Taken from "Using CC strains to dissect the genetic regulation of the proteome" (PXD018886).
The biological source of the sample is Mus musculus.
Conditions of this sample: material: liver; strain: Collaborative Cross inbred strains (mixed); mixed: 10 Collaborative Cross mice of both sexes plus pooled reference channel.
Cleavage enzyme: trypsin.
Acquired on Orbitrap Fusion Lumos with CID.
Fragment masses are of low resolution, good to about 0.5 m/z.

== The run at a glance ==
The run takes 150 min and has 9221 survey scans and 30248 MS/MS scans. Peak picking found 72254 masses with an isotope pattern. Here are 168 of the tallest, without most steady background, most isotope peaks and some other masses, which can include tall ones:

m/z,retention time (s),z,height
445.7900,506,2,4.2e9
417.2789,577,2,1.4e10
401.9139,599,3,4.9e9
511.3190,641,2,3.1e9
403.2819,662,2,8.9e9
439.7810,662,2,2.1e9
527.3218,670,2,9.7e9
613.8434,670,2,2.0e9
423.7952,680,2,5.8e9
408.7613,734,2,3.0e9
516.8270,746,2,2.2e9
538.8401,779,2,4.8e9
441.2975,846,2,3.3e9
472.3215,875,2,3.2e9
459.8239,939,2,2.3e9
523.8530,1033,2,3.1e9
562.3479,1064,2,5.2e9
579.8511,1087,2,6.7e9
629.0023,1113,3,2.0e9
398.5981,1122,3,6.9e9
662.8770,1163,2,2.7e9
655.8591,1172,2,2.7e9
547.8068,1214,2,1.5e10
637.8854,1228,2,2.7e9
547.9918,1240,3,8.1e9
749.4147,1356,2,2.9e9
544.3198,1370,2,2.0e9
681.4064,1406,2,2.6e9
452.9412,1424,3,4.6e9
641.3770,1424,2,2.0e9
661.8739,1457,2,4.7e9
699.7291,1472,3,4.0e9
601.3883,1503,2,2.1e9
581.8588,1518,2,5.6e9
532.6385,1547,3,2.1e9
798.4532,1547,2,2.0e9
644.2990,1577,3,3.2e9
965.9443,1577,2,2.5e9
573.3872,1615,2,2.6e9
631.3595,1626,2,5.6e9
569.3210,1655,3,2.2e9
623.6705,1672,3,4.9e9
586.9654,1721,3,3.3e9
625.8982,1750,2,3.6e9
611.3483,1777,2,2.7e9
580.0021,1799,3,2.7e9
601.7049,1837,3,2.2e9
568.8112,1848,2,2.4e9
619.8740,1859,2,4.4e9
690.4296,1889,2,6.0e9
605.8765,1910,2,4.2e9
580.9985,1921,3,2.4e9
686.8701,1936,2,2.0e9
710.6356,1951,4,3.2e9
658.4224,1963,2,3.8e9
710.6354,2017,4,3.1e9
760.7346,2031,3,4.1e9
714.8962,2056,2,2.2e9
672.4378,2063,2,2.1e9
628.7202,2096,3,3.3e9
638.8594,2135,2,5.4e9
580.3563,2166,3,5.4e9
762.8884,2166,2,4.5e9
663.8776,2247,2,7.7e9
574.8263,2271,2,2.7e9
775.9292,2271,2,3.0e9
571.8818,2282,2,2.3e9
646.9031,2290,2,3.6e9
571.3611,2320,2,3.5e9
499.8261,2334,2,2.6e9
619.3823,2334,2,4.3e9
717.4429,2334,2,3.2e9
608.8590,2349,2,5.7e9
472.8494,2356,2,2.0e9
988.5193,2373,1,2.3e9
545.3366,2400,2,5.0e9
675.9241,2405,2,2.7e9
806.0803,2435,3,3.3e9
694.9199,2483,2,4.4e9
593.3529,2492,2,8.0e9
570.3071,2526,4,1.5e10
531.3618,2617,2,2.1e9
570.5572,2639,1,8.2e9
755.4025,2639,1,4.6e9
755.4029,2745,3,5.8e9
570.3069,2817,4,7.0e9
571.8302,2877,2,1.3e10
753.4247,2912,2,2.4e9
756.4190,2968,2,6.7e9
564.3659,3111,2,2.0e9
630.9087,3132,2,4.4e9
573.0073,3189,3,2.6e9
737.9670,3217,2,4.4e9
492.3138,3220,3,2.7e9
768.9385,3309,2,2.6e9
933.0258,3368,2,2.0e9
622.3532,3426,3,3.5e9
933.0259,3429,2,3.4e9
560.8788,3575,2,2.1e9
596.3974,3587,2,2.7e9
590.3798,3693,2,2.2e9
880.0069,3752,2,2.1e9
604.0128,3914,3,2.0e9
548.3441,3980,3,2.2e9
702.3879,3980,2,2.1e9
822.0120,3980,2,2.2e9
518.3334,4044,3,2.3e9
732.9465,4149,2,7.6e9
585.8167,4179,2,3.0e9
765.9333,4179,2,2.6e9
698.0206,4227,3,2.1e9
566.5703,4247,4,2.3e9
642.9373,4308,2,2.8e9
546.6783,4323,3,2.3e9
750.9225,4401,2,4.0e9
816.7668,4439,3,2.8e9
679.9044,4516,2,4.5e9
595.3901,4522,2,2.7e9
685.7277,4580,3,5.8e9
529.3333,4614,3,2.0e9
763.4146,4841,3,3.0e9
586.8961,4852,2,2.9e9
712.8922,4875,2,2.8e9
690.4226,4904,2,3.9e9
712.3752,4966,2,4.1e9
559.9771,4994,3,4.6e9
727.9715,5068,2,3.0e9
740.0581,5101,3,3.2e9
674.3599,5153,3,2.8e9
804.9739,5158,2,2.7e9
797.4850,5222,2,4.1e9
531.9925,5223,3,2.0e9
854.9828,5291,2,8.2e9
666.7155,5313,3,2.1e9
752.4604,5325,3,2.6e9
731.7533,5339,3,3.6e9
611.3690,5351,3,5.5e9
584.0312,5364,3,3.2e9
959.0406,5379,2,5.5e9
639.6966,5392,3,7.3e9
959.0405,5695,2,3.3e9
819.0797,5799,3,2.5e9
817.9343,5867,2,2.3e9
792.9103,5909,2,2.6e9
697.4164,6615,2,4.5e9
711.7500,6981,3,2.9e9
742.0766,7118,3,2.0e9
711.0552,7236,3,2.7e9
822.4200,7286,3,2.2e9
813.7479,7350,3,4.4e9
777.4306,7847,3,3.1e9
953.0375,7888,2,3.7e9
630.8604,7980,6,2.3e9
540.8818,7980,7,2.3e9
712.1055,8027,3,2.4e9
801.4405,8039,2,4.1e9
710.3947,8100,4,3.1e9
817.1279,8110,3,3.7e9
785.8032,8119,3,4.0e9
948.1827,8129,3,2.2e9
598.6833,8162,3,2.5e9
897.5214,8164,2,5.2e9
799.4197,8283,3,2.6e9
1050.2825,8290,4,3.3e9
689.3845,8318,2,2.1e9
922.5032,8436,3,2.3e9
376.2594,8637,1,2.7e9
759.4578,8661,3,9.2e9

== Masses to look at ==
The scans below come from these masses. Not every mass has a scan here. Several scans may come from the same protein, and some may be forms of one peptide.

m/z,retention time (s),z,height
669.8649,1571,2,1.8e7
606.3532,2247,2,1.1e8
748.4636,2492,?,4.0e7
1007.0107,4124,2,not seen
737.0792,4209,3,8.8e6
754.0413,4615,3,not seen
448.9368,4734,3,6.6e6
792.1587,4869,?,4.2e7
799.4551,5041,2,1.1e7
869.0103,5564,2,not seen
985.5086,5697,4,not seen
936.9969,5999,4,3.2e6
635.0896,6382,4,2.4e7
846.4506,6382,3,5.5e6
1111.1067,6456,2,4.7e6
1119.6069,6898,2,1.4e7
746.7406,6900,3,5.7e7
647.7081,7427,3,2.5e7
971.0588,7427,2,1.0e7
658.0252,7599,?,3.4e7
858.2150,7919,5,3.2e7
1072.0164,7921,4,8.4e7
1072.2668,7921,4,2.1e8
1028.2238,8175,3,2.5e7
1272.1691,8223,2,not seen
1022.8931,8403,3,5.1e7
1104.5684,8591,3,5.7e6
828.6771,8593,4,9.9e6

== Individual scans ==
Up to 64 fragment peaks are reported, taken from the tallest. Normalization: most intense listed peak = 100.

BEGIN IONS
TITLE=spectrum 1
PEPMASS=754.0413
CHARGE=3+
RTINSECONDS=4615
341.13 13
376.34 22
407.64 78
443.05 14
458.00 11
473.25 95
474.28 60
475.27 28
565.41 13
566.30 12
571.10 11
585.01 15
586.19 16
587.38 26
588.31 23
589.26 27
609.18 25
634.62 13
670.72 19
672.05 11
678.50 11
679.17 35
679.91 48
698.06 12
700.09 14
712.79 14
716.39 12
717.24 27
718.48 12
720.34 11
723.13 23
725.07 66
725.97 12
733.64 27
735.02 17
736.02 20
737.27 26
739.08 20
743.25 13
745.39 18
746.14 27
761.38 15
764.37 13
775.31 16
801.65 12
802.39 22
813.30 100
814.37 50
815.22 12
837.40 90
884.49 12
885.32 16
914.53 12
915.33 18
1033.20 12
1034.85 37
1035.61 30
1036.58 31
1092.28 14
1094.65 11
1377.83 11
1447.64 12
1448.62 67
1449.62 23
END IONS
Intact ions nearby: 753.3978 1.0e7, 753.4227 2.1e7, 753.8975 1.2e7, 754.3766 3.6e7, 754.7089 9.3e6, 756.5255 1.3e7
Interpreted peaks: 376.34 = y1 +K(tmt), 473.25 = y2 +P, 716.39 = y5 +GAD, 813.30 = y6 +P, 407.64 = y6 2+, 884.49 = y7 +A, 914.53 = b5, 609.18 = b8 2+ +SQS, 1447.64 = b10 +C(cam)A, 801.65 = b12 2+ +PG, 679.91 = b9-H2O 2+, 885.32 = y14 2+ or b14-H2O 2+, 814.37 = y6 iso1
Shortlist:
- (tmt)-FNEFFSQSC(cam)APGADPK(tmt) - high
From: Lactotransferrin (Ltf, P08071)

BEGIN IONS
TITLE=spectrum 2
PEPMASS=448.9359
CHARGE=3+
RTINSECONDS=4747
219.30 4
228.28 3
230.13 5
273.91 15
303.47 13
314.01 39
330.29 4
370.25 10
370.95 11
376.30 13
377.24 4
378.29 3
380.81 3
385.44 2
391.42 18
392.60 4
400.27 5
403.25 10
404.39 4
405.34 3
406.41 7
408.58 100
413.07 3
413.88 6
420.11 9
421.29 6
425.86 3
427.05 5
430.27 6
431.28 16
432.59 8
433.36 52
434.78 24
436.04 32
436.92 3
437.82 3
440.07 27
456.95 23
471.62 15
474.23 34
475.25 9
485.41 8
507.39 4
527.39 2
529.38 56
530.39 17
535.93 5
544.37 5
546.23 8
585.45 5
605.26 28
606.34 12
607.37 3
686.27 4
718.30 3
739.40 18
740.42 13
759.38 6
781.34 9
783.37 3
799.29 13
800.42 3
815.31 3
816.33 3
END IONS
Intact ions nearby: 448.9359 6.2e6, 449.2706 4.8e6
Interpreted peaks: no ion series assigned
Shortlist: no peptide assigned

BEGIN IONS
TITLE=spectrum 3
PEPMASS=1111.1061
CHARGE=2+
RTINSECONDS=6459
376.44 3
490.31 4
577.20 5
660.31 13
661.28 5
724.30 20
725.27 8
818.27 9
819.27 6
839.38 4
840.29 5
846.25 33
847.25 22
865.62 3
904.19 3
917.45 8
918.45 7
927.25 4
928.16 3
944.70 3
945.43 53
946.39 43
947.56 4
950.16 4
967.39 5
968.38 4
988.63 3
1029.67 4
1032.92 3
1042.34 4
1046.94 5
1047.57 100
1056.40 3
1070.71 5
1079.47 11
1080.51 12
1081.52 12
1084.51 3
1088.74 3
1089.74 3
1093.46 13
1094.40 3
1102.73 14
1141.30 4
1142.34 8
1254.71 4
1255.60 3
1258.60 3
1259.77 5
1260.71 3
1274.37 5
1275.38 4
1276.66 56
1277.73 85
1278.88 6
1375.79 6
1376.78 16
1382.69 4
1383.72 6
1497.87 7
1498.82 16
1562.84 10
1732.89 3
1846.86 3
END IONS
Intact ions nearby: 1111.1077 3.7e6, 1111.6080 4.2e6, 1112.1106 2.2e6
Interpreted peaks: 490.31 = y2 +NK(tmt), 577.20 = y3 +S, 724.30 = y4 +F, 839.38 = y5 +D, 967.39 = y6 +Q, 1080.51 = y7 +L, 1276.66 = y9 +PV, 1375.79 = y10 +V, 660.31 = b5, 846.25 = b6 +W, 945.43 = b7 +V, 1254.71 = b10 +PVL, 1382.69 = b11 +Q, 1497.87 = b12 +D, 1258.60 = y9-H2O, 818.27 = a6, 917.45 = a7, 661.28 = b5 iso1, 725.27 = y4 iso1, 847.25 = b6 iso1, 968.38 = y6 iso1, 1255.60 = b10 iso1
Shortlist:
- (tmt)-SGTGQWVPVLQDFSNK(tmt) - high
From: T-cell immunomodulatory protein (Itfg1, Q99KW9)

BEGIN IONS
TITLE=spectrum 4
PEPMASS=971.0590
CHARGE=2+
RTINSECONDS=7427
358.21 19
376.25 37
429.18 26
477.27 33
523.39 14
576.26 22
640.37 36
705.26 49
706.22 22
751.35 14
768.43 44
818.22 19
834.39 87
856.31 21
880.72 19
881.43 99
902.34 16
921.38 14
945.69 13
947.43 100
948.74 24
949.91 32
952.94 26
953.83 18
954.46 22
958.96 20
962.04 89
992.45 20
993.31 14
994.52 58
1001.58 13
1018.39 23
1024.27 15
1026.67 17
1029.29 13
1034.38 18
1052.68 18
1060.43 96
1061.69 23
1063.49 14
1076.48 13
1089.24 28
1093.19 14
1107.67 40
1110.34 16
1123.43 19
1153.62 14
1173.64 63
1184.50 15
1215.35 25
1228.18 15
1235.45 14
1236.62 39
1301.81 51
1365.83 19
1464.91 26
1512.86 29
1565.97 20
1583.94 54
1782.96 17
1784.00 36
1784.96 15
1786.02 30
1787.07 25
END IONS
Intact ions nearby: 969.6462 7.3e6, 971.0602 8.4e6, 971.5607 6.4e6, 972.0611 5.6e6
Interpreted peaks: 376.25 = y1 +K(tmt), 477.27 = y2 +T, 640.37 = y3 +Y, 768.43 = y4 +Q, 881.43 = y5 +L, 994.52 = y6 +I, 1107.67 = y7 +I, 1236.62 = y8 +E, 1365.83 = y9 +E, 1512.86 = y10 +F, 1583.94 = y11 +A, 358.21 = b1 +(tmt)-Q, 429.18 = b2 +A, 576.26 = b3 +F, 705.26 = b4 +E, 834.39 = b5 +E, 947.43 = b6 +I, 1060.43 = b7 +I, 1173.64 = b8 +L, 1301.81 = b9 +Q, 1464.91 = b10 +Y, 751.35 = y4-NH3, 962.04 = p-H2O 2+, 706.22 = b4 iso1
Shortlist:
- (tmt)-QAFEEIILQYTK(tmt) - high
From: Autophagy-related protein 16-1 (Atg16l1, Q8C0J2)

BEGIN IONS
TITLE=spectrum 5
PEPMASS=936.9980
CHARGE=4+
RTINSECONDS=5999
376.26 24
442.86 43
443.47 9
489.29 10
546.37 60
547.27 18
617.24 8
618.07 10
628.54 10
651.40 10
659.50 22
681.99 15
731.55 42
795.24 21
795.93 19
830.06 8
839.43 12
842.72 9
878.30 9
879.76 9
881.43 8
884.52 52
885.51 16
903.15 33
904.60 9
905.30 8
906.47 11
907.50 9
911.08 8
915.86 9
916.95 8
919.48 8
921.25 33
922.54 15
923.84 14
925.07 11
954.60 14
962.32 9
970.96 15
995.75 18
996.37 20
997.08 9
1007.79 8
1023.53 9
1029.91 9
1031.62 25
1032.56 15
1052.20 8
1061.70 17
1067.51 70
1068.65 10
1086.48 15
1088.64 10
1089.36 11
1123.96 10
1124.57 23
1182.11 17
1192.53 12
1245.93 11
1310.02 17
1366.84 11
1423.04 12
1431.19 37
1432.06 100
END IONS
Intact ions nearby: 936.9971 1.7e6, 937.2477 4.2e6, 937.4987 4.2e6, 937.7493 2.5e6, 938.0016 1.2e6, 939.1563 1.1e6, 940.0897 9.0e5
Interpreted peaks: 376.26 = y1 +K(tmt), 489.29 = y2 +L, 546.37 = y3 +G, 659.50 = y4 +L, 884.52 = y6 +PQ, 442.86 = y6 2+, 628.54 = y9 2+ +QNE, 842.72 = y13 2+, 970.96 = y16 2+ +GEA, 1192.53 = y20 2+, 651.40 = b4, 617.24 = b9 2+, 681.99 = b10 2+ +E, 731.55 = b11 2+ +V, 903.15 = b14 2+ +QSQ, 1031.62 = b17 2+ +GEA, 1088.64 = b18 2+ +N, 1124.57 = b19 2+ +A, 1245.93 = b21 2+ +DQ, 1310.02 = b22 2+ +Q, 1431.19 = b24 2+ +NE, 922.54 = b15-H2O 2+, 1366.84 = b23 2+ or y10-NH3, 547.27 = y3 iso1, 885.51 = y6 iso1
Shortlist:
- K(tmt)PPVPLDWAEVQSQGEANADQQNEPQLGLK(tmt) - fairly high
- (tmt)-KPPVPLDWAEVQSQGEANADQQNEPQLGLK(tmt) - very low
These differ only in where the modification sits.
From: SUMO-activating enzyme subunit 2 (Uba2, Q9Z1F9)

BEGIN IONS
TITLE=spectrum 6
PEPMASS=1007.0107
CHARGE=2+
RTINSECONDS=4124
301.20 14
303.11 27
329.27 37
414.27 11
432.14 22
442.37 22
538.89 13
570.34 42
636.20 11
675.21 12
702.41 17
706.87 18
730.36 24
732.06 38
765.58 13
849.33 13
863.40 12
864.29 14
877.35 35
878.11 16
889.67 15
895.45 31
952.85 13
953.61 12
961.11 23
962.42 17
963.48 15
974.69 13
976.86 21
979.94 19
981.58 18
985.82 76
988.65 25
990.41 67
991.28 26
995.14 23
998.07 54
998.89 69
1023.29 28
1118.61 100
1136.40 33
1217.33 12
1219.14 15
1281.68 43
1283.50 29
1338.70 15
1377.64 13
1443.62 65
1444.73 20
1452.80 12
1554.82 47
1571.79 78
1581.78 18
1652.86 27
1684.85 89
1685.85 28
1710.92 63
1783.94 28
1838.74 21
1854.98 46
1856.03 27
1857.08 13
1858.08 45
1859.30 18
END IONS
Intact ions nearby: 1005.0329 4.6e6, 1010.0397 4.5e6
Interpreted peaks: 303.11 = y2 +QR, 432.14 = y3 +E, 675.21 = y5 +NE, 732.06 = y6 +G, 895.45 = y7 +Y, 1023.29 = y8 +Q, 1136.40 = y9 +I, 1283.50 = y10 +F, 1443.62 = y11 +C(cam), 1571.79 = y12 +Q, 1684.85 = y13 +I, 329.27 = b1 +(tmt)-V, 442.37 = b2 +I, 570.34 = b3 +Q, 730.36 = b4 +C(cam), 877.35 = b5 +F, 990.41 = b6 +I, 1118.61 = b7 +Q, 1281.68 = b8 +Y, 1338.70 = b9 +G, 1452.80 = b10 +N, 1581.78 = b11 +E, 1710.92 = b12 +E, 1838.74 = b13 +Q, 301.20 = a1, 414.27 = a2, 702.41 = a4, 849.33 = a5, 962.42 = a6, 998.07 = p-H2O 2+, 998.89 = p-NH3 2+, 991.28 = b6 iso1, 1444.73 = y11 iso1, 1685.85 = y13 iso1
Shortlist:
- (tmt)-VIQC(cam)FIQYGNEEQR - high
From: Pumilio homolog 3 (Pum3, Q8BKS9)

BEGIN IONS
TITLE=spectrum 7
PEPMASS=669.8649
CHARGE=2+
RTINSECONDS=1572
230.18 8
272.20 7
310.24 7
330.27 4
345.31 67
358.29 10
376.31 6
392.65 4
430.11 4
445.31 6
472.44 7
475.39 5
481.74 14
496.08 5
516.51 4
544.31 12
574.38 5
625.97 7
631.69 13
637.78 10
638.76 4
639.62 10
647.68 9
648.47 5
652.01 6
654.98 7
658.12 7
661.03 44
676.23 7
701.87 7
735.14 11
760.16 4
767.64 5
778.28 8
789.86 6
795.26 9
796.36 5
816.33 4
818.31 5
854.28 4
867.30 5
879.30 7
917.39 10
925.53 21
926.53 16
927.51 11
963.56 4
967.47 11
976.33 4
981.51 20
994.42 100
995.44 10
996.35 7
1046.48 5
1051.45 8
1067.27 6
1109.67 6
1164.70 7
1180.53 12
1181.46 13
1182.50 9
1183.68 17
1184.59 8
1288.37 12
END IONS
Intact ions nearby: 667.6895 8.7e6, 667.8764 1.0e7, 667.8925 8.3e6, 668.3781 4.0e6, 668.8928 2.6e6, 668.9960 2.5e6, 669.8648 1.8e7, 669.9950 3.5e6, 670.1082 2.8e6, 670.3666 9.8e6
Interpreted peaks: 345.31 = y3 +GLR, 795.26 = y7, 981.51 = y9 +SV, 358.29 = b1 +(tmt)-Q, 445.31 = b2 +S, 544.31 = b3 +V, 879.30 = b6 +SFT, 994.42 = b7 +D, 1051.45 = b8 +G, 1164.70 = b9 +L, 963.56 = y9-H2O, 330.27 = a1, 516.51 = a3, 778.28 = b5 or y7-NH3, 661.03 = p-H2O 2+, 796.36 = y7 iso1, 995.44 = b7 iso1
Shortlist:
- (tmt)-QSVSFTDGLR - high
From: FERM, ARHGEF and pleckstrin domain-containing protein 2 (Farp2, Q91VS8)

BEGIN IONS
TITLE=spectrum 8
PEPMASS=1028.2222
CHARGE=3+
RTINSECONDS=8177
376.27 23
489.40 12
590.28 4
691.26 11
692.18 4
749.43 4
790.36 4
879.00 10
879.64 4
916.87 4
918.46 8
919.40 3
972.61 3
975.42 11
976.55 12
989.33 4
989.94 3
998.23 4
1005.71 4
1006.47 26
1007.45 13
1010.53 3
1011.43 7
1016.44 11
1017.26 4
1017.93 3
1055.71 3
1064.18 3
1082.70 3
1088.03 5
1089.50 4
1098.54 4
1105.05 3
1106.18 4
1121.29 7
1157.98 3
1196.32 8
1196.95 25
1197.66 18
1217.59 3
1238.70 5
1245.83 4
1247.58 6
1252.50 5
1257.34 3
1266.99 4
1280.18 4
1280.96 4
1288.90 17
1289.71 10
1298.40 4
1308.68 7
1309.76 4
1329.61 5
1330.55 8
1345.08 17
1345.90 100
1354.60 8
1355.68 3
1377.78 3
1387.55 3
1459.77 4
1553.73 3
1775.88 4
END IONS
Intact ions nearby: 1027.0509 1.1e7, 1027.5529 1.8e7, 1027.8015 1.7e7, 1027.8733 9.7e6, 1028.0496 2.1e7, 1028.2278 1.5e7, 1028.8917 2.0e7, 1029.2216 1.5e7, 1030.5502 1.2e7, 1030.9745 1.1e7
Interpreted peaks: 376.27 = y1 +K(tmt), 489.40 = y2 +I, 590.28 = y3 +T, 691.26 = y4 +T, 790.36 = y5 +V, 918.46 = y6 +Q, 975.42 = y7 +G, 1308.68 = y10 +GYL, 1006.47 = b7, 1329.61 = b10 +PLI, 1196.95 = b21 2+, 879.00 = b15-H2O 2+, 1288.90 = b23-H2O 2+, 692.18 = y4 iso1, 919.40 = y6 iso1, 1007.45 = b7 iso1, 1309.76 = y10 iso1
Shortlist:
- (tmt)-M(ox)C(cam)LAADVPLIESGTAGYLGQVTTIK(tmt) - fairly high
From: SUMO-activating enzyme subunit 2 (Uba2, Q9Z1F9)

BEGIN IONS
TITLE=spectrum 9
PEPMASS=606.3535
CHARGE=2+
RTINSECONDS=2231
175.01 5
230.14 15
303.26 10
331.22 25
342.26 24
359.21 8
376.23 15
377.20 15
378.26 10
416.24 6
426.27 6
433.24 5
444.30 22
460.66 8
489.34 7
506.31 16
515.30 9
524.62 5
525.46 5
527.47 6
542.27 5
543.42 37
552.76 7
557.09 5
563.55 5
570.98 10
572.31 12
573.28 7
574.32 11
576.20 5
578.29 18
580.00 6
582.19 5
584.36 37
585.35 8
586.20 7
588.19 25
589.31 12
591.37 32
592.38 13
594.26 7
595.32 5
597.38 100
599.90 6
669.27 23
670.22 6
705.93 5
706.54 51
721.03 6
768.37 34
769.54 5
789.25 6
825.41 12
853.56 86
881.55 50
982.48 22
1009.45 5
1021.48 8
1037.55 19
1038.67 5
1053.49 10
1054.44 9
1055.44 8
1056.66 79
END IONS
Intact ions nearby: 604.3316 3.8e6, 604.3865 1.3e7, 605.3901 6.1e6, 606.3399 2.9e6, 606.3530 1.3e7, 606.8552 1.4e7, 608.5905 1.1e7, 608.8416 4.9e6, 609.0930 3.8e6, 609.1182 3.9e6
Interpreted peaks: 175.01 = y1 +R, 359.21 = y3 +PS, 506.31 = y4 +F, 669.27 = y5 +Y, 768.37 = y6 +V, 881.55 = y7 +I, 331.22 = b1 +(tmt)-T, 444.30 = b2 +I, 543.42 = b3 +V, 706.54 = b4 +Y, 853.56 = b5 +F, 1037.55 = b7 +PS, 342.26 = y3-NH3, 489.34 = y4-NH3, 426.27 = b2-H2O, 525.46 = b3-H2O, 303.26 = a1, 416.24 = a2, 515.30 = a3, 597.38 = p-H2O 2+, 670.22 = y5 iso1, 769.54 = y6 iso1, 1038.67 = b7 iso1
Shortlist:
- (tmt)-TIVYFPSR - high
From: Glutathione S-transferase (Gstp3, Q8VC73)

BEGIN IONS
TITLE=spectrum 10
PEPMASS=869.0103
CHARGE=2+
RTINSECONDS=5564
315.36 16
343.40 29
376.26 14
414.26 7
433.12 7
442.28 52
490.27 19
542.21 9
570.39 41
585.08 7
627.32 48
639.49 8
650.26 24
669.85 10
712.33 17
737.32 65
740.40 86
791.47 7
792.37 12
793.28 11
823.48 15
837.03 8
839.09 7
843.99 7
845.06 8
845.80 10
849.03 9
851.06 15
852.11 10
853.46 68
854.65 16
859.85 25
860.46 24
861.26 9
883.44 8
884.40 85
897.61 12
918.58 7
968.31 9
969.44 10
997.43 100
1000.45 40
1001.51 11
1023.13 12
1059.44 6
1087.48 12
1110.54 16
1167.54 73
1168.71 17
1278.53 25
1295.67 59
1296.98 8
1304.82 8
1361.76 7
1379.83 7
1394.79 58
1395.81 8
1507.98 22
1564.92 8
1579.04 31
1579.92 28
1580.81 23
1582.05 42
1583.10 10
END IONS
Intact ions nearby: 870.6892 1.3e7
Interpreted peaks: 376.26 = y1 +K(tmt), 433.12 = y2 +G, 490.27 = y3 +G, 650.26 = y4 +C(cam), 737.32 = y5 +S, 884.40 = y6 +F, 997.43 = y7 +L, 1110.54 = y8 +I, 1167.54 = y9 +G, 1295.67 = y10 +Q, 1394.79 = y11 +V, 442.28 = b2 +(tmt)-LV, 570.39 = b3 +Q, 627.32 = b4 +G, 740.40 = b5 +I, 853.46 = b6 +L, 1000.45 = b7 +F, 1087.48 = b8 +S, 1304.82 = b10 +C(cam)G, 1361.76 = b11 +G, 1278.53 = y10-NH3, 639.49 = y10-H2O 2+, 414.26 = a2, 542.21 = a3, 859.85 = p-H2O 2+, 854.65 = b6 iso1, 1001.51 = b7 iso1, 1168.71 = y9 iso1, 1395.81 = y11 iso1
Shortlist:
- (tmt)-LVQGILFSC(cam)GGK(tmt) - high
From: Long-chain-fatty-acid--CoA ligase 5 (Acsl5, Q8JZR0)

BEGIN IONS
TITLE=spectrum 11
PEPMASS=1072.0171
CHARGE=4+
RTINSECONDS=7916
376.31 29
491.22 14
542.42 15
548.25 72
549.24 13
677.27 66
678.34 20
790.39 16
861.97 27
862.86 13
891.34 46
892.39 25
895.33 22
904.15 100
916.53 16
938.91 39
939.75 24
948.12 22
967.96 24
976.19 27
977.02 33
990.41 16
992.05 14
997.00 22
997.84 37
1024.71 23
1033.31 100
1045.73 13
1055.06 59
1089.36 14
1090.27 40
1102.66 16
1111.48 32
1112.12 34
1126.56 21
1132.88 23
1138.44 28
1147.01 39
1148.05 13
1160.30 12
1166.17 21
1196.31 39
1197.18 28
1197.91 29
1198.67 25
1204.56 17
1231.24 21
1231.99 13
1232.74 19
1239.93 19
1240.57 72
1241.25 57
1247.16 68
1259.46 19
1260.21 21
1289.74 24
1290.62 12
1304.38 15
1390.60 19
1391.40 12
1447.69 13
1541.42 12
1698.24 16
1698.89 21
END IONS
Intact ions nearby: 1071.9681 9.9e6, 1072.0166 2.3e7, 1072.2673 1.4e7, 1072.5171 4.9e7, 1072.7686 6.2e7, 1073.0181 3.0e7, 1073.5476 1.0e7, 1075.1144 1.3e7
Interpreted peaks: 376.31 = y1 +K(tmt), 491.22 = y2 +D, 548.25 = y3 +G, 677.27 = y4 +E, 790.39 = y5 +L, 891.34 = y6 +T, 990.41 = y7 +V, 904.15 = y15 2+, 997.00 = y16 2+ +W, 1111.48 = y18 2+ +LD, 1196.31 = y20 2+ +GL, 542.42 = b3 +(tmt)-QAI, 1390.60 = b10, 1447.69 = b11 +G, 861.97 = b13 2+ +QM(ox), 1033.31 = b17 2+, 1089.36 = b18 2+ +L, 1147.01 = b19 2+ +D, 1239.93 = b20 2+ +W, 1698.24 = b29 2+, 1231.24 = b20-H2O 2+ or y21 2+, 549.24 = y3 iso1, 678.34 = y4 iso1, 892.39 = y6 iso1
Shortlist:
- (tmt)-QAIDDDC(cam)NQTGQM(ox)TAGLLDWPQGTFASQVTLEGDK(tmt) - fairly high
From: Electron transfer flavoprotein subunit beta (Etfb, Q9DCW4)

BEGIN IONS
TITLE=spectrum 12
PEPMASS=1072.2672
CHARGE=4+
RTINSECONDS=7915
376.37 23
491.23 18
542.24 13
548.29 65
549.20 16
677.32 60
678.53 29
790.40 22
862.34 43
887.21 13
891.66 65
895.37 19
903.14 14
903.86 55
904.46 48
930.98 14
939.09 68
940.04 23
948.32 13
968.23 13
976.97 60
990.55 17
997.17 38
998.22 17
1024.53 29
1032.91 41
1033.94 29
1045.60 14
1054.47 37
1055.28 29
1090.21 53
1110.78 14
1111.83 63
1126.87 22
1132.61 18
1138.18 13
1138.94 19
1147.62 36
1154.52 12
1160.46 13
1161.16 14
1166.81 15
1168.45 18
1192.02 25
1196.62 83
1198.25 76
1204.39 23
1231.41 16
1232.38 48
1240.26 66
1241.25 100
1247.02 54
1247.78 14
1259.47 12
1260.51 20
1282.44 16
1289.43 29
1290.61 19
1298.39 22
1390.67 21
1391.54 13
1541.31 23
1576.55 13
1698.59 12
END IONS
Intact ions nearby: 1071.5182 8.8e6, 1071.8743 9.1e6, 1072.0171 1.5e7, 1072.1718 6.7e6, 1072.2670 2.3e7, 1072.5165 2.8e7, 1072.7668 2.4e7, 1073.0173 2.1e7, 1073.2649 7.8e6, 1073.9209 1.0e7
Interpreted peaks: 376.37 = y1 +K(tmt), 491.23 = y2 +D, 548.29 = y3 +G, 677.32 = y4 +E, 790.40 = y5 +L, 891.66 = y6 +T, 990.55 = y7 +V, 997.17 = y16 2+, 1054.47 = y17 2+ +D, 1196.62 = y20 2+ +GLL, 1282.44 = y22 2+ +TA, 542.24 = b3 +(tmt)-QAI, 887.21 = b6 +DDD, 1576.55 = b12, 1090.21 = b18 2+, 1147.62 = b19 2+ +D, 1240.26 = b20 2+ +W, 1289.43 = b21 2+ +P, 1541.31 = b26 2+, 1698.59 = b29 2+ +SQV, 1045.60 = y17-H2O 2+, 1024.53 = b17-H2O 2+, 549.20 = y3 iso1
Shortlist:
- (tmt)-QAIDDDC(cam)N(deam)QTGQM(ox)TAGLLDWPQGTFASQVTLEGDK(tmt) - low
- (tmt)-QAIDDDC(cam)NQTGQM(ox)TAGLLDWPQGTFASQVTLEGDK(tmt) picked at isotope +1 - very low
- (tmt)-QAIDDDC(cam)NQ(deam)TGQM(ox)TAGLLDWPQGTFASQVTLEGDK(tmt) - very low
- (tmt)-QAIDDDC(cam)NQTGQ(deam)M(ox)TAGLLDWPQGTFASQVTLEGDK(tmt) - very low
From: Electron transfer flavoprotein subunit beta (Etfb, Q9DCW4)

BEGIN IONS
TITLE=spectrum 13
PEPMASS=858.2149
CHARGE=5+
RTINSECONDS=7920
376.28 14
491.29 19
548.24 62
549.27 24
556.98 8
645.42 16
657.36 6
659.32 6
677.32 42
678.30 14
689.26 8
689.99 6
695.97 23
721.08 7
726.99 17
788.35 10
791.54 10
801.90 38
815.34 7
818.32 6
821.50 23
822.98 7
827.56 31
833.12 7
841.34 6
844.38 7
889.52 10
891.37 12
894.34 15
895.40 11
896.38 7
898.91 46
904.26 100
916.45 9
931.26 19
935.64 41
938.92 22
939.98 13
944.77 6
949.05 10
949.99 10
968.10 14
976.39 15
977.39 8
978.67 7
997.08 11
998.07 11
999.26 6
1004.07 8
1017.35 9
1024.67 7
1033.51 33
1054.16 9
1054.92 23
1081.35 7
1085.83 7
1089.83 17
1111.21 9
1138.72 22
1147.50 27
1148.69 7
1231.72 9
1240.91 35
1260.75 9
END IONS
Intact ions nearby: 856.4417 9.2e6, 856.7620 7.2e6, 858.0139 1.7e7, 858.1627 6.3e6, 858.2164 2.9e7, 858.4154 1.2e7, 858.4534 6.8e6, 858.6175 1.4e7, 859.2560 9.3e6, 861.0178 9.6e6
Interpreted peaks: 376.28 = y1 +K(tmt), 491.29 = y2 +D, 548.24 = y3 +G, 677.32 = y4 +E, 891.37 = y6 +TL, 791.54 = y13 2+, 904.26 = y15 2+ +PQ, 997.08 = y16 2+ +W, 1054.92 = y17 2+ +D, 1111.21 = y18 2+ +L, 1231.72 = y21 2+ +AGL, 657.36 = b4, 1089.83 = b18 2+, 1147.50 = b19 2+ +D, 659.32 = y4-H2O, 549.27 = y3 iso1, 678.30 = y4 iso1
Shortlist:
- (tmt)-QAIDDDC(cam)NQTGQM(ox)TAGLLDWPQGTFASQVTLEGDK(tmt) picked at isotope +2 - medium
- (tmt)-QAIDDDC(cam)N(deam)QTGQM(ox)TAGLLDWPQGTFASQVTLEGDK(tmt) picked at isotope +1 - very low
The extra dalton could be deamidation or an isotope peak.
From: Electron transfer flavoprotein subunit beta (Etfb, Q9DCW4), if the peptide is right

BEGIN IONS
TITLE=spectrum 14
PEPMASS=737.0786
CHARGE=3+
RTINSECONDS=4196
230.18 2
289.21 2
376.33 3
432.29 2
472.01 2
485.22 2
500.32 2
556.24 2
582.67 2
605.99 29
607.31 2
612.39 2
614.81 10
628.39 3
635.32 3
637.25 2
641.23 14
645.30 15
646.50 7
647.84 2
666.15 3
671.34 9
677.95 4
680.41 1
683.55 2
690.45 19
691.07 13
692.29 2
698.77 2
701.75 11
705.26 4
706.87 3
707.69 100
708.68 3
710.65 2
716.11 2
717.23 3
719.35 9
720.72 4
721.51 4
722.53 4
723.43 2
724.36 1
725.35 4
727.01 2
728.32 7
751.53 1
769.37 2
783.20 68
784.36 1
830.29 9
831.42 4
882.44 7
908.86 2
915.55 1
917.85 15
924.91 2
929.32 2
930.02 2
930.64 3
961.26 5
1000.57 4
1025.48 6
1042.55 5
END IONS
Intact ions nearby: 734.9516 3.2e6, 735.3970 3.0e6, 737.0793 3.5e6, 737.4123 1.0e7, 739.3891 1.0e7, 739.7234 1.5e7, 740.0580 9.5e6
Interpreted peaks: 376.33 = y4, 645.30 = y7 +PTA, 830.29 = y9 +GQ, 1000.57 = y11 +AV, 641.23 = b10 2+, 690.45 = b11 2+ +V, 719.35 = b12 2+ +G, 783.20 = b13 2+ +Q, 917.85 = b16 2+ +PTA, 961.26 = b17 2+ +S, 646.50 = y7 iso1
Shortlist:
- (tmt)-YVIHTVGPIAVGQPTASQAA - high
From: ADP-ribose glycohydrolase MACROD1 (Macrod1, Q922B1)

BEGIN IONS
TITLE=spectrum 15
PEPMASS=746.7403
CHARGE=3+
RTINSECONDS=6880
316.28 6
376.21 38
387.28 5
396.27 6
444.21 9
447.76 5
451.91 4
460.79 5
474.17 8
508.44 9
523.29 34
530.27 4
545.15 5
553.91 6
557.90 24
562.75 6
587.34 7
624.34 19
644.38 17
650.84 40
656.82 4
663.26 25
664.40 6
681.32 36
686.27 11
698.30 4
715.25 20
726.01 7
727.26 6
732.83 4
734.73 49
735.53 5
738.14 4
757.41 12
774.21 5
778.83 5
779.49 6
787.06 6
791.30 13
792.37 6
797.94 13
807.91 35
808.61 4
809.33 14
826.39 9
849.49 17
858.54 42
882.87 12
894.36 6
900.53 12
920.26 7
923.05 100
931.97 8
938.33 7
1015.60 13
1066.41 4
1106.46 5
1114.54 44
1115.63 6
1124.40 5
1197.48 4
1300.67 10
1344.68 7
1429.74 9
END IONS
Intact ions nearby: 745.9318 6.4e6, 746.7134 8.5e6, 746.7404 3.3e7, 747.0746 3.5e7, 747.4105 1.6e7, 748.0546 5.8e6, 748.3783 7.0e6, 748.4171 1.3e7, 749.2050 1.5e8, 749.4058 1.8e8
Interpreted peaks: 376.21 = y1 +K(tmt), 523.29 = y2 +F, 624.34 = y3 +T, 681.32 = y4 +G, 809.33 = y5 +Q, 938.33 = y6 +E, 1124.40 = y7 +W, 562.75 = y7 2+, 826.39 = y12 2+, 587.34 = b3 +(tmt)-EEV, 686.27 = b4 +V, 900.53 = b6 +TL, 1015.60 = b7 +D, 508.44 = b7 2+, 1114.54 = b8 +V, 557.90 = b8 2+, 1300.67 = b9 +W, 650.84 = b9 2+, 1429.74 = b10 +E, 715.25 = b10 2+, 779.49 = b11 2+ +Q, 807.91 = b12 2+ +G, 858.54 = b13 2+ +T, 663.26 = y4-H2O, 849.49 = b13-H2O 2+, 923.05 = b14-H2O 2+, 1115.63 = b8 iso1
Shortlist:
- (tmt)-EEVVTLDVWEQGTFK(tmt) - high
From: Glutathione S-transferase (Gstp3, Q8VC73)

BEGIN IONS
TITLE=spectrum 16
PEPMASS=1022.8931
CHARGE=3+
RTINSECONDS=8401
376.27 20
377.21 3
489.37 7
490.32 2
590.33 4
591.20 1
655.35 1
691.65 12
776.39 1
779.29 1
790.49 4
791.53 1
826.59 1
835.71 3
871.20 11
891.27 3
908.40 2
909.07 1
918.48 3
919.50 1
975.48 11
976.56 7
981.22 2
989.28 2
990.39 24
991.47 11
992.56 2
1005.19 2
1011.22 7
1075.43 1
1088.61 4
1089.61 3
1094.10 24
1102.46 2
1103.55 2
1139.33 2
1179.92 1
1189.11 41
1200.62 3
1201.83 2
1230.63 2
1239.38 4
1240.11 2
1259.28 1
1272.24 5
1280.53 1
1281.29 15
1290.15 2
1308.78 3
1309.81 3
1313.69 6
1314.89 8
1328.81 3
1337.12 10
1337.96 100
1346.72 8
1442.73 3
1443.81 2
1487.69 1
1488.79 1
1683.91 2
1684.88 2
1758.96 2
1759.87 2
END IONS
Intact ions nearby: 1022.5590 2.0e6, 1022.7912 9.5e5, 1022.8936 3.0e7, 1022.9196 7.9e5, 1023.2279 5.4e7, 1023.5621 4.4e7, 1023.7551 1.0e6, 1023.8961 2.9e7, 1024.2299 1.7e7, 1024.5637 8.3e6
Compared with scan 8, this peptide measures about 15.99 Da lighter. The peaks in common include scan 8's y1, y2, y3, y5, y6, y7 and y10. Shifted by that mass: scan 8's b10 to 1313.69.
Interpreted peaks: 376.27 = y1 +K(tmt), 489.37 = y2 +I, 590.33 = y3 +T, 790.49 = y5 +VT, 918.48 = y6 +Q, 975.48 = y7 +G, 1308.78 = y10 +GYL, 776.39 = b5, 891.27 = b6 +D, 1200.62 = b9 +VPL, 1313.69 = b10 +I, 1442.73 = b11 +E, 1758.96 = b15, 908.40 = b16 2+ +G, 1239.38 = b22 2+, 871.20 = b15-H2O 2+, 1337.12 = b24-H2O 2+, 990.39 = b7 or y17 2+, 377.21 = y1 iso1, 490.32 = y2 iso1, 591.20 = y3 iso1, 791.53 = y5 iso1, 919.50 = y6 iso1, 976.56 = y7 iso1, 1309.81 = y10 iso1, 1443.81 = b11 iso1, 1759.87 = b15 iso1
Shortlist:
- (tmt)-MC(cam)LAADVPLIESGTAGYLGQVTTIK(tmt) - high
From: SUMO-activating enzyme subunit 2 (Uba2, Q9Z1F9)

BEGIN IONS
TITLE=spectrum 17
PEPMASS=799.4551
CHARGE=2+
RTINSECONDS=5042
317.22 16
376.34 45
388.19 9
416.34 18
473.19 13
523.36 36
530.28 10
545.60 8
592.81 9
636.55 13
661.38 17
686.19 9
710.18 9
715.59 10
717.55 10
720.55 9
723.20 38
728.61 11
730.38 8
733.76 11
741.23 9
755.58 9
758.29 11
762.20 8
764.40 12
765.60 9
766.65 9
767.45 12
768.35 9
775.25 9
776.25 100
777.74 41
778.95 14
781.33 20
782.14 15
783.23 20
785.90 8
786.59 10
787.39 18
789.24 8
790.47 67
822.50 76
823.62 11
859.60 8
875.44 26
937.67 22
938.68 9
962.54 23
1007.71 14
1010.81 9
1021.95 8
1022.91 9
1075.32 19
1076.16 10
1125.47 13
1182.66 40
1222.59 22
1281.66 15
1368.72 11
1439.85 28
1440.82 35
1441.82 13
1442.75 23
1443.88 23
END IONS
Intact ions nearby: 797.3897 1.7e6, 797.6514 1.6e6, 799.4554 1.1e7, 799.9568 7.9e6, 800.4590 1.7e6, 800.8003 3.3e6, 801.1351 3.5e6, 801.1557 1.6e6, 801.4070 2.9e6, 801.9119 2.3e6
Interpreted peaks: 376.34 = y1 +K(tmt), 523.36 = y2 +F, 636.55 = y3 +L, 822.50 = y5 +VS, 937.67 = y6 +D, 1182.66 = y9 +GGM, 1281.66 = y10 +V, 317.22 = b1 +(tmt)-S, 416.34 = b2 +V, 473.19 = b3 +G, 530.28 = b4 +G, 661.38 = b5 +M, 776.25 = b6 +D, 875.44 = b7 +V, 962.54 = b8 +S, 1222.59 = b10 +LF, 790.47 = p-H2O 2+, 823.62 = y5 iso1, 938.68 = y6 iso1
Shortlist:
- (tmt)-SVGGMDVSLFK(tmt) - high
From: UDP-glucose:glycoprotein glucosyltransferase 1 (Uggt1, Q6P5E4)

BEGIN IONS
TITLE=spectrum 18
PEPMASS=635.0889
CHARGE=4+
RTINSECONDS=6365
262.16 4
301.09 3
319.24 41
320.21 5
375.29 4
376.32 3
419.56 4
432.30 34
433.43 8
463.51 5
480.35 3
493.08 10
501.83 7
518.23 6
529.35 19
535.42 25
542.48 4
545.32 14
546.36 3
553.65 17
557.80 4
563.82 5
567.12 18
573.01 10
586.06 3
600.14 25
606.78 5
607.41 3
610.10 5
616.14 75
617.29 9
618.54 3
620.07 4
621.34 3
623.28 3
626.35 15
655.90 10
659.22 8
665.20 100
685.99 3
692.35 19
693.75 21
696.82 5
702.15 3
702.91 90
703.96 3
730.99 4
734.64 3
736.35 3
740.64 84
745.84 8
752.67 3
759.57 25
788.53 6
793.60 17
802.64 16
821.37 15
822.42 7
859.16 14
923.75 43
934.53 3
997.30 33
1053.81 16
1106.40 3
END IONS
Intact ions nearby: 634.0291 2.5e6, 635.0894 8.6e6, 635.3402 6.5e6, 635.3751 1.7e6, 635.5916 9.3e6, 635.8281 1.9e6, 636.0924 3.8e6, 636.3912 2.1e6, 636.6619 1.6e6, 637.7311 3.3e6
Interpreted peaks: 262.16 = y2 +SR, 319.24 = y3 +G, 432.30 = y4 +L, 545.32 = y5 +L, 692.35 = y6 +F, 821.37 = y7 +E, 934.53 = y8 +L, 480.35 = b2 +(tmt)-LH, 802.64 = b12 2+, 535.42 = b12 3+, 859.16 = b13 2+ +L, 923.75 = b14 2+ +E, 616.14 = b14 3+, 997.30 = b15 2+ +F, 665.20 = b15 3+, 1053.81 = b16 2+ +L, 702.91 = b16 3+, 740.64 = b17 3+ +L, 759.57 = b18 3+ +G, 301.09 = y3-H2O, 793.60 = b12-H2O 2+, 433.43 = y4 iso1, 546.36 = y5 iso1, 822.42 = y7 iso1
Shortlist:
- (tmt)-LHPEVHGPYQDTLEFLLGSR - high
From: FERM, ARHGEF and pleckstrin domain-containing protein 2 (Farp2, Q91VS8)

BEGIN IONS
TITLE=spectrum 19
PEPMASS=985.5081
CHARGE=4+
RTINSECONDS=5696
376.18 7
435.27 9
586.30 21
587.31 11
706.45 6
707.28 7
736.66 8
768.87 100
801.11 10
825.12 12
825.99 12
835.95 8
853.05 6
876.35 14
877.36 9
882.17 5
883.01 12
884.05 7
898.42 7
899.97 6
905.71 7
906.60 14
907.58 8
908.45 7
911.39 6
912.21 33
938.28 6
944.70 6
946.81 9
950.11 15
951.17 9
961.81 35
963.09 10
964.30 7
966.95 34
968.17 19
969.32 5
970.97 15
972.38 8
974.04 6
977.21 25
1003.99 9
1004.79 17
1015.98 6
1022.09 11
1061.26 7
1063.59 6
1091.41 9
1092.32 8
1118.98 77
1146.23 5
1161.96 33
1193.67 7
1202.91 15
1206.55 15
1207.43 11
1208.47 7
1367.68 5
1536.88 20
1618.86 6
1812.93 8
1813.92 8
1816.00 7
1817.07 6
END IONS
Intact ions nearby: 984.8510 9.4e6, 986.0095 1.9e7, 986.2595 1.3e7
Interpreted peaks: 376.18 = y1 +K(tmt), 586.30 = y3 +PI, 1063.59 = y7, 1536.88 = y11, 883.01 = y13 2+ +DL, 946.81 = y14 2+ +Q, 1004.79 = y15 2+ +D, 1061.26 = y16 2+ +L, 1161.96 = y18 2+ +SN, 912.21 = y22 3+, 950.11 = y23 3+ +D, 1022.09 = y25 3+ +SQ, 706.45 = b4, 876.35 = b6 +GL, 1091.41 = b8 +SQ, 1206.55 = b9 +D, 966.95 = b16 2+, 1618.86 = b27-H2O 2+, 768.87 = y11 2+ or y18-H2O 3+, 877.36 = b6 iso1, 1207.43 = b9 iso1
Shortlist:
- (tmt)-GQYQGLSQDPNSLSNLDQDLPN(deam)NM(ox)IHQVPIK(tmt) - very low
- (tmt)-GQYQGLSQDPNSLSNLDQDLPNN(deam)M(ox)IHQVPIK(tmt) - very low
- (tmt)-GQYQGLSQDPNSLSN(deam)LDQDLPNNM(ox)IHQVPIK(tmt) - very low
- (tmt)-GQYQGLSQDPN(deam)SLSNLDQDLPNNM(ox)IHQVPIK(tmt) - very low
These differ only in where the modification sits.
From: UDP-glucose:glycoprotein glucosyltransferase 1 (Uggt1, Q6P5E4), if the peptide is right

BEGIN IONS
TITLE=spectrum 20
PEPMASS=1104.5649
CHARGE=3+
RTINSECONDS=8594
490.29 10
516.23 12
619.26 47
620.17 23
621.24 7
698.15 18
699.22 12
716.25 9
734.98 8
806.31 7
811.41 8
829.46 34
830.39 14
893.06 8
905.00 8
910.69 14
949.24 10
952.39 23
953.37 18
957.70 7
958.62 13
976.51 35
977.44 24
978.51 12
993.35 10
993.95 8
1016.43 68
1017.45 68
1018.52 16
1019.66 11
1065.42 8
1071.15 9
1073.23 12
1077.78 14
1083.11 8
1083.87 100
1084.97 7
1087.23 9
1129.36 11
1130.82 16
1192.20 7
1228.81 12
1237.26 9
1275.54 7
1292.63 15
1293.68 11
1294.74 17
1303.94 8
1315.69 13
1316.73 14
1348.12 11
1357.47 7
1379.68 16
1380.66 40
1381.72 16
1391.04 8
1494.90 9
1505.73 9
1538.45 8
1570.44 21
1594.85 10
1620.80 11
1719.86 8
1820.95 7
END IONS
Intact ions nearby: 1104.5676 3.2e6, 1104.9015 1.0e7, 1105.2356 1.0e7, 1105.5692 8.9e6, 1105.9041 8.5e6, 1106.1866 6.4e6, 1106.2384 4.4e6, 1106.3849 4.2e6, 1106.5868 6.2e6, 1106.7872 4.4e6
Interpreted peaks: 806.31 = y6, 1016.43 = y8 +PL, 1292.63 = y10 +YL, 1379.68 = y11 +S, 490.29 = b2 +(tmt)-FL, 619.26 = b3 +E, 716.25 = b4 +P, 829.46 = b5 +I, 976.51 = b6 +F, 910.69 = b14 2+, 1275.54 = y10-NH3, 811.41 = b5-H2O, 1083.11 = b17-H2O 2+, 620.17 = b3 iso1, 830.39 = b5 iso1, 977.44 = b6 iso1, 1293.68 = y10 iso1
Shortlist:
- (tmt)-FLEPIFQPTSDDVTISYLPLAHM(ox)FER - fairly high
From: Long-chain-fatty-acid--CoA ligase 5 (Acsl5, Q8JZR0)

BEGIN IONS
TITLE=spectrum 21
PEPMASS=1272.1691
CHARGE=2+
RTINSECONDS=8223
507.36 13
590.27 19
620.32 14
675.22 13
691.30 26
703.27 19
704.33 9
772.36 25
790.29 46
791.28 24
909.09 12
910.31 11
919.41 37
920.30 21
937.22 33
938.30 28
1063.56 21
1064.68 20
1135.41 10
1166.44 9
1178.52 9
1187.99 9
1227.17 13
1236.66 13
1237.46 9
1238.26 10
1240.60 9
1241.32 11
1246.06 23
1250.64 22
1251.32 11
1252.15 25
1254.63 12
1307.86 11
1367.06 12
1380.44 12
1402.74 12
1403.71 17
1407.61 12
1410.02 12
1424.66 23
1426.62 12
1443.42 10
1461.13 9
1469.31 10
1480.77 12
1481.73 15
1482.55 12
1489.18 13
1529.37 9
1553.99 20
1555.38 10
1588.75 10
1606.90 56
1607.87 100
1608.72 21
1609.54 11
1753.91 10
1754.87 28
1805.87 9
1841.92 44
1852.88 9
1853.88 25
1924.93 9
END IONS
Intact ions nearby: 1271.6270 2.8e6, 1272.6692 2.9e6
Interpreted peaks: 507.36 = y2 +MK(tmt), 620.32 = y3 +I, 691.30 = y4 +A, 1063.56 = y7 +C(cam)IV, 1178.52 = y8 +D, 1606.90 = y12, 590.27 = b3 +(tmt)-VTC(cam), 703.27 = b4 +I, 937.22 = b6 +SF, 1135.41 = b8 +PT, 1236.66 = b9 +T, 1480.77 = b11 +ED, 1852.88 = b14 +C(cam)IV, 1588.75 = y12-H2O, 919.41 = b6-H2O, 675.22 = a4, 772.36 = b5-H2O or y5-H2O, 790.29 = y5 or b5, 1753.91 = y13 or b13, 704.33 = b4 iso1, 920.30 = b6-H2O iso1
Shortlist:
- (tmt)-VTC(cam)ISFPTTEDC(cam)IVAIMK(tmt) - high
From: Lactotransferrin (Ltf, P08071)

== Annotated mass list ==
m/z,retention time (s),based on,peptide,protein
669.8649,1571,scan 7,(tmt)-QSVSFTDGLR,Farp2
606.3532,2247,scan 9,(tmt)-TIVYFPSR,Gstp3
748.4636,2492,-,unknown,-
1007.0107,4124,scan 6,(tmt)-VIQC(cam)FIQYGNEEQR,Pum3
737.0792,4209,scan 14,(tmt)-YVIHTVGPIAVGQPTASQAA,Macrod1
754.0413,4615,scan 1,(tmt)-FNEFFSQSC(cam)APGADPK(tmt),Ltf
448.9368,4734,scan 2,unknown,-
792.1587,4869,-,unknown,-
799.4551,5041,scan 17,(tmt)-SVGGMDVSLFK(tmt),Uggt1
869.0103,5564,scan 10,(tmt)-LVQGILFSC(cam)GGK(tmt),Acsl5
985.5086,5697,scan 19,(tmt)-GQYQGLSQDPNSLSNLDQDLPN(deam)NM(ox)IHQVPIK(tmt) (only a guess),"Uggt1, if the peptide is right"
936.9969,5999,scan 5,K(tmt)PPVPLDWAEVQSQGEANADQQNEPQLGLK(tmt) (site uncertain),Uba2
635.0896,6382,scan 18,(tmt)-LHPEVHGPYQDTLEFLLGSR,Farp2
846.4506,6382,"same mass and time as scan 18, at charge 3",(tmt)-LHPEVHGPYQDTLEFLLGSR,Farp2
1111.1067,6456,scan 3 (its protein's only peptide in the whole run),(tmt)-SGTGQWVPVLQDFSNK(tmt),Itfg1 (rests on one peptide)
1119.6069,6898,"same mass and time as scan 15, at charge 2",(tmt)-EEVVTLDVWEQGTFK(tmt),Gstp3
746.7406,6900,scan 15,(tmt)-EEVVTLDVWEQGTFK(tmt),Gstp3
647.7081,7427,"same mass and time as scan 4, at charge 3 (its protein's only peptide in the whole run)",(tmt)-QAFEEIILQYTK(tmt),Atg16l1 (rests on one peptide)
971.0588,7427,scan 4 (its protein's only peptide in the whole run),(tmt)-QAFEEIILQYTK(tmt),Atg16l1 (rests on one peptide)
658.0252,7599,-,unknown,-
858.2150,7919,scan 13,(tmt)-QAIDDDC(cam)NQTGQM(ox)TAGLLDWPQGTFASQVTLEGDK(tmt) picked at isotope +2 (uncertain),"Etfb, if the peptide is right"
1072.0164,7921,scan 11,(tmt)-QAIDDDC(cam)NQTGQM(ox)TAGLLDWPQGTFASQVTLEGDK(tmt),Etfb
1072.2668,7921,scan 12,(tmt)-QAIDDDC(cam)N(deam)QTGQM(ox)TAGLLDWPQGTFASQVTLEGDK(tmt) (modification uncertain),Etfb
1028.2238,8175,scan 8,(tmt)-M(ox)C(cam)LAADVPLIESGTAGYLGQVTTIK(tmt),Uba2
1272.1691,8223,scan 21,(tmt)-VTC(cam)ISFPTTEDC(cam)IVAIMK(tmt),Ltf
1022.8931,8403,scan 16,(tmt)-MC(cam)LAADVPLIESGTAGYLGQVTTIK(tmt),Uba2
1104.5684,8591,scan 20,(tmt)-FLEPIFQPTSDDVTISYLPLAHM(ox)FER,Acsl5
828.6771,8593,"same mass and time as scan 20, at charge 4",(tmt)-FLEPIFQPTSDDVTISYLPLAHM(ox)FER,Acsl5

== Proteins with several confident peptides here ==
- Scans 1 and 21: 2 peptides of Lactotransferrin (Ltf, P08071). These scans cover residues 387-404 and 501-516 of its 707 residues.
- Scans 5, 8 and 16: 2 peptides of SUMO-activating enzyme subunit 2 (Uba2, Q9Z1F9). These scans cover residues 128-152 and 277-306 of its 638 residues.
- Scans 7 and 18: 2 peptides of FERM, ARHGEF and pleckstrin domain-containing protein 2 (Farp2, Q91VS8). These scans cover residues 284-303 and 386-395 of its 1065 residues.
- Scans 9 and 15: 2 peptides of Glutathione S-transferase (Gstp3, Q8VC73). These scans cover residues 5-12 and 31-45 of its 210 residues.
- Scans 10 and 20: 2 peptides of Long-chain-fatty-acid--CoA ligase 5 (Acsl5, Q8JZR0). These scans cover residues 288-325 of its 683 residues.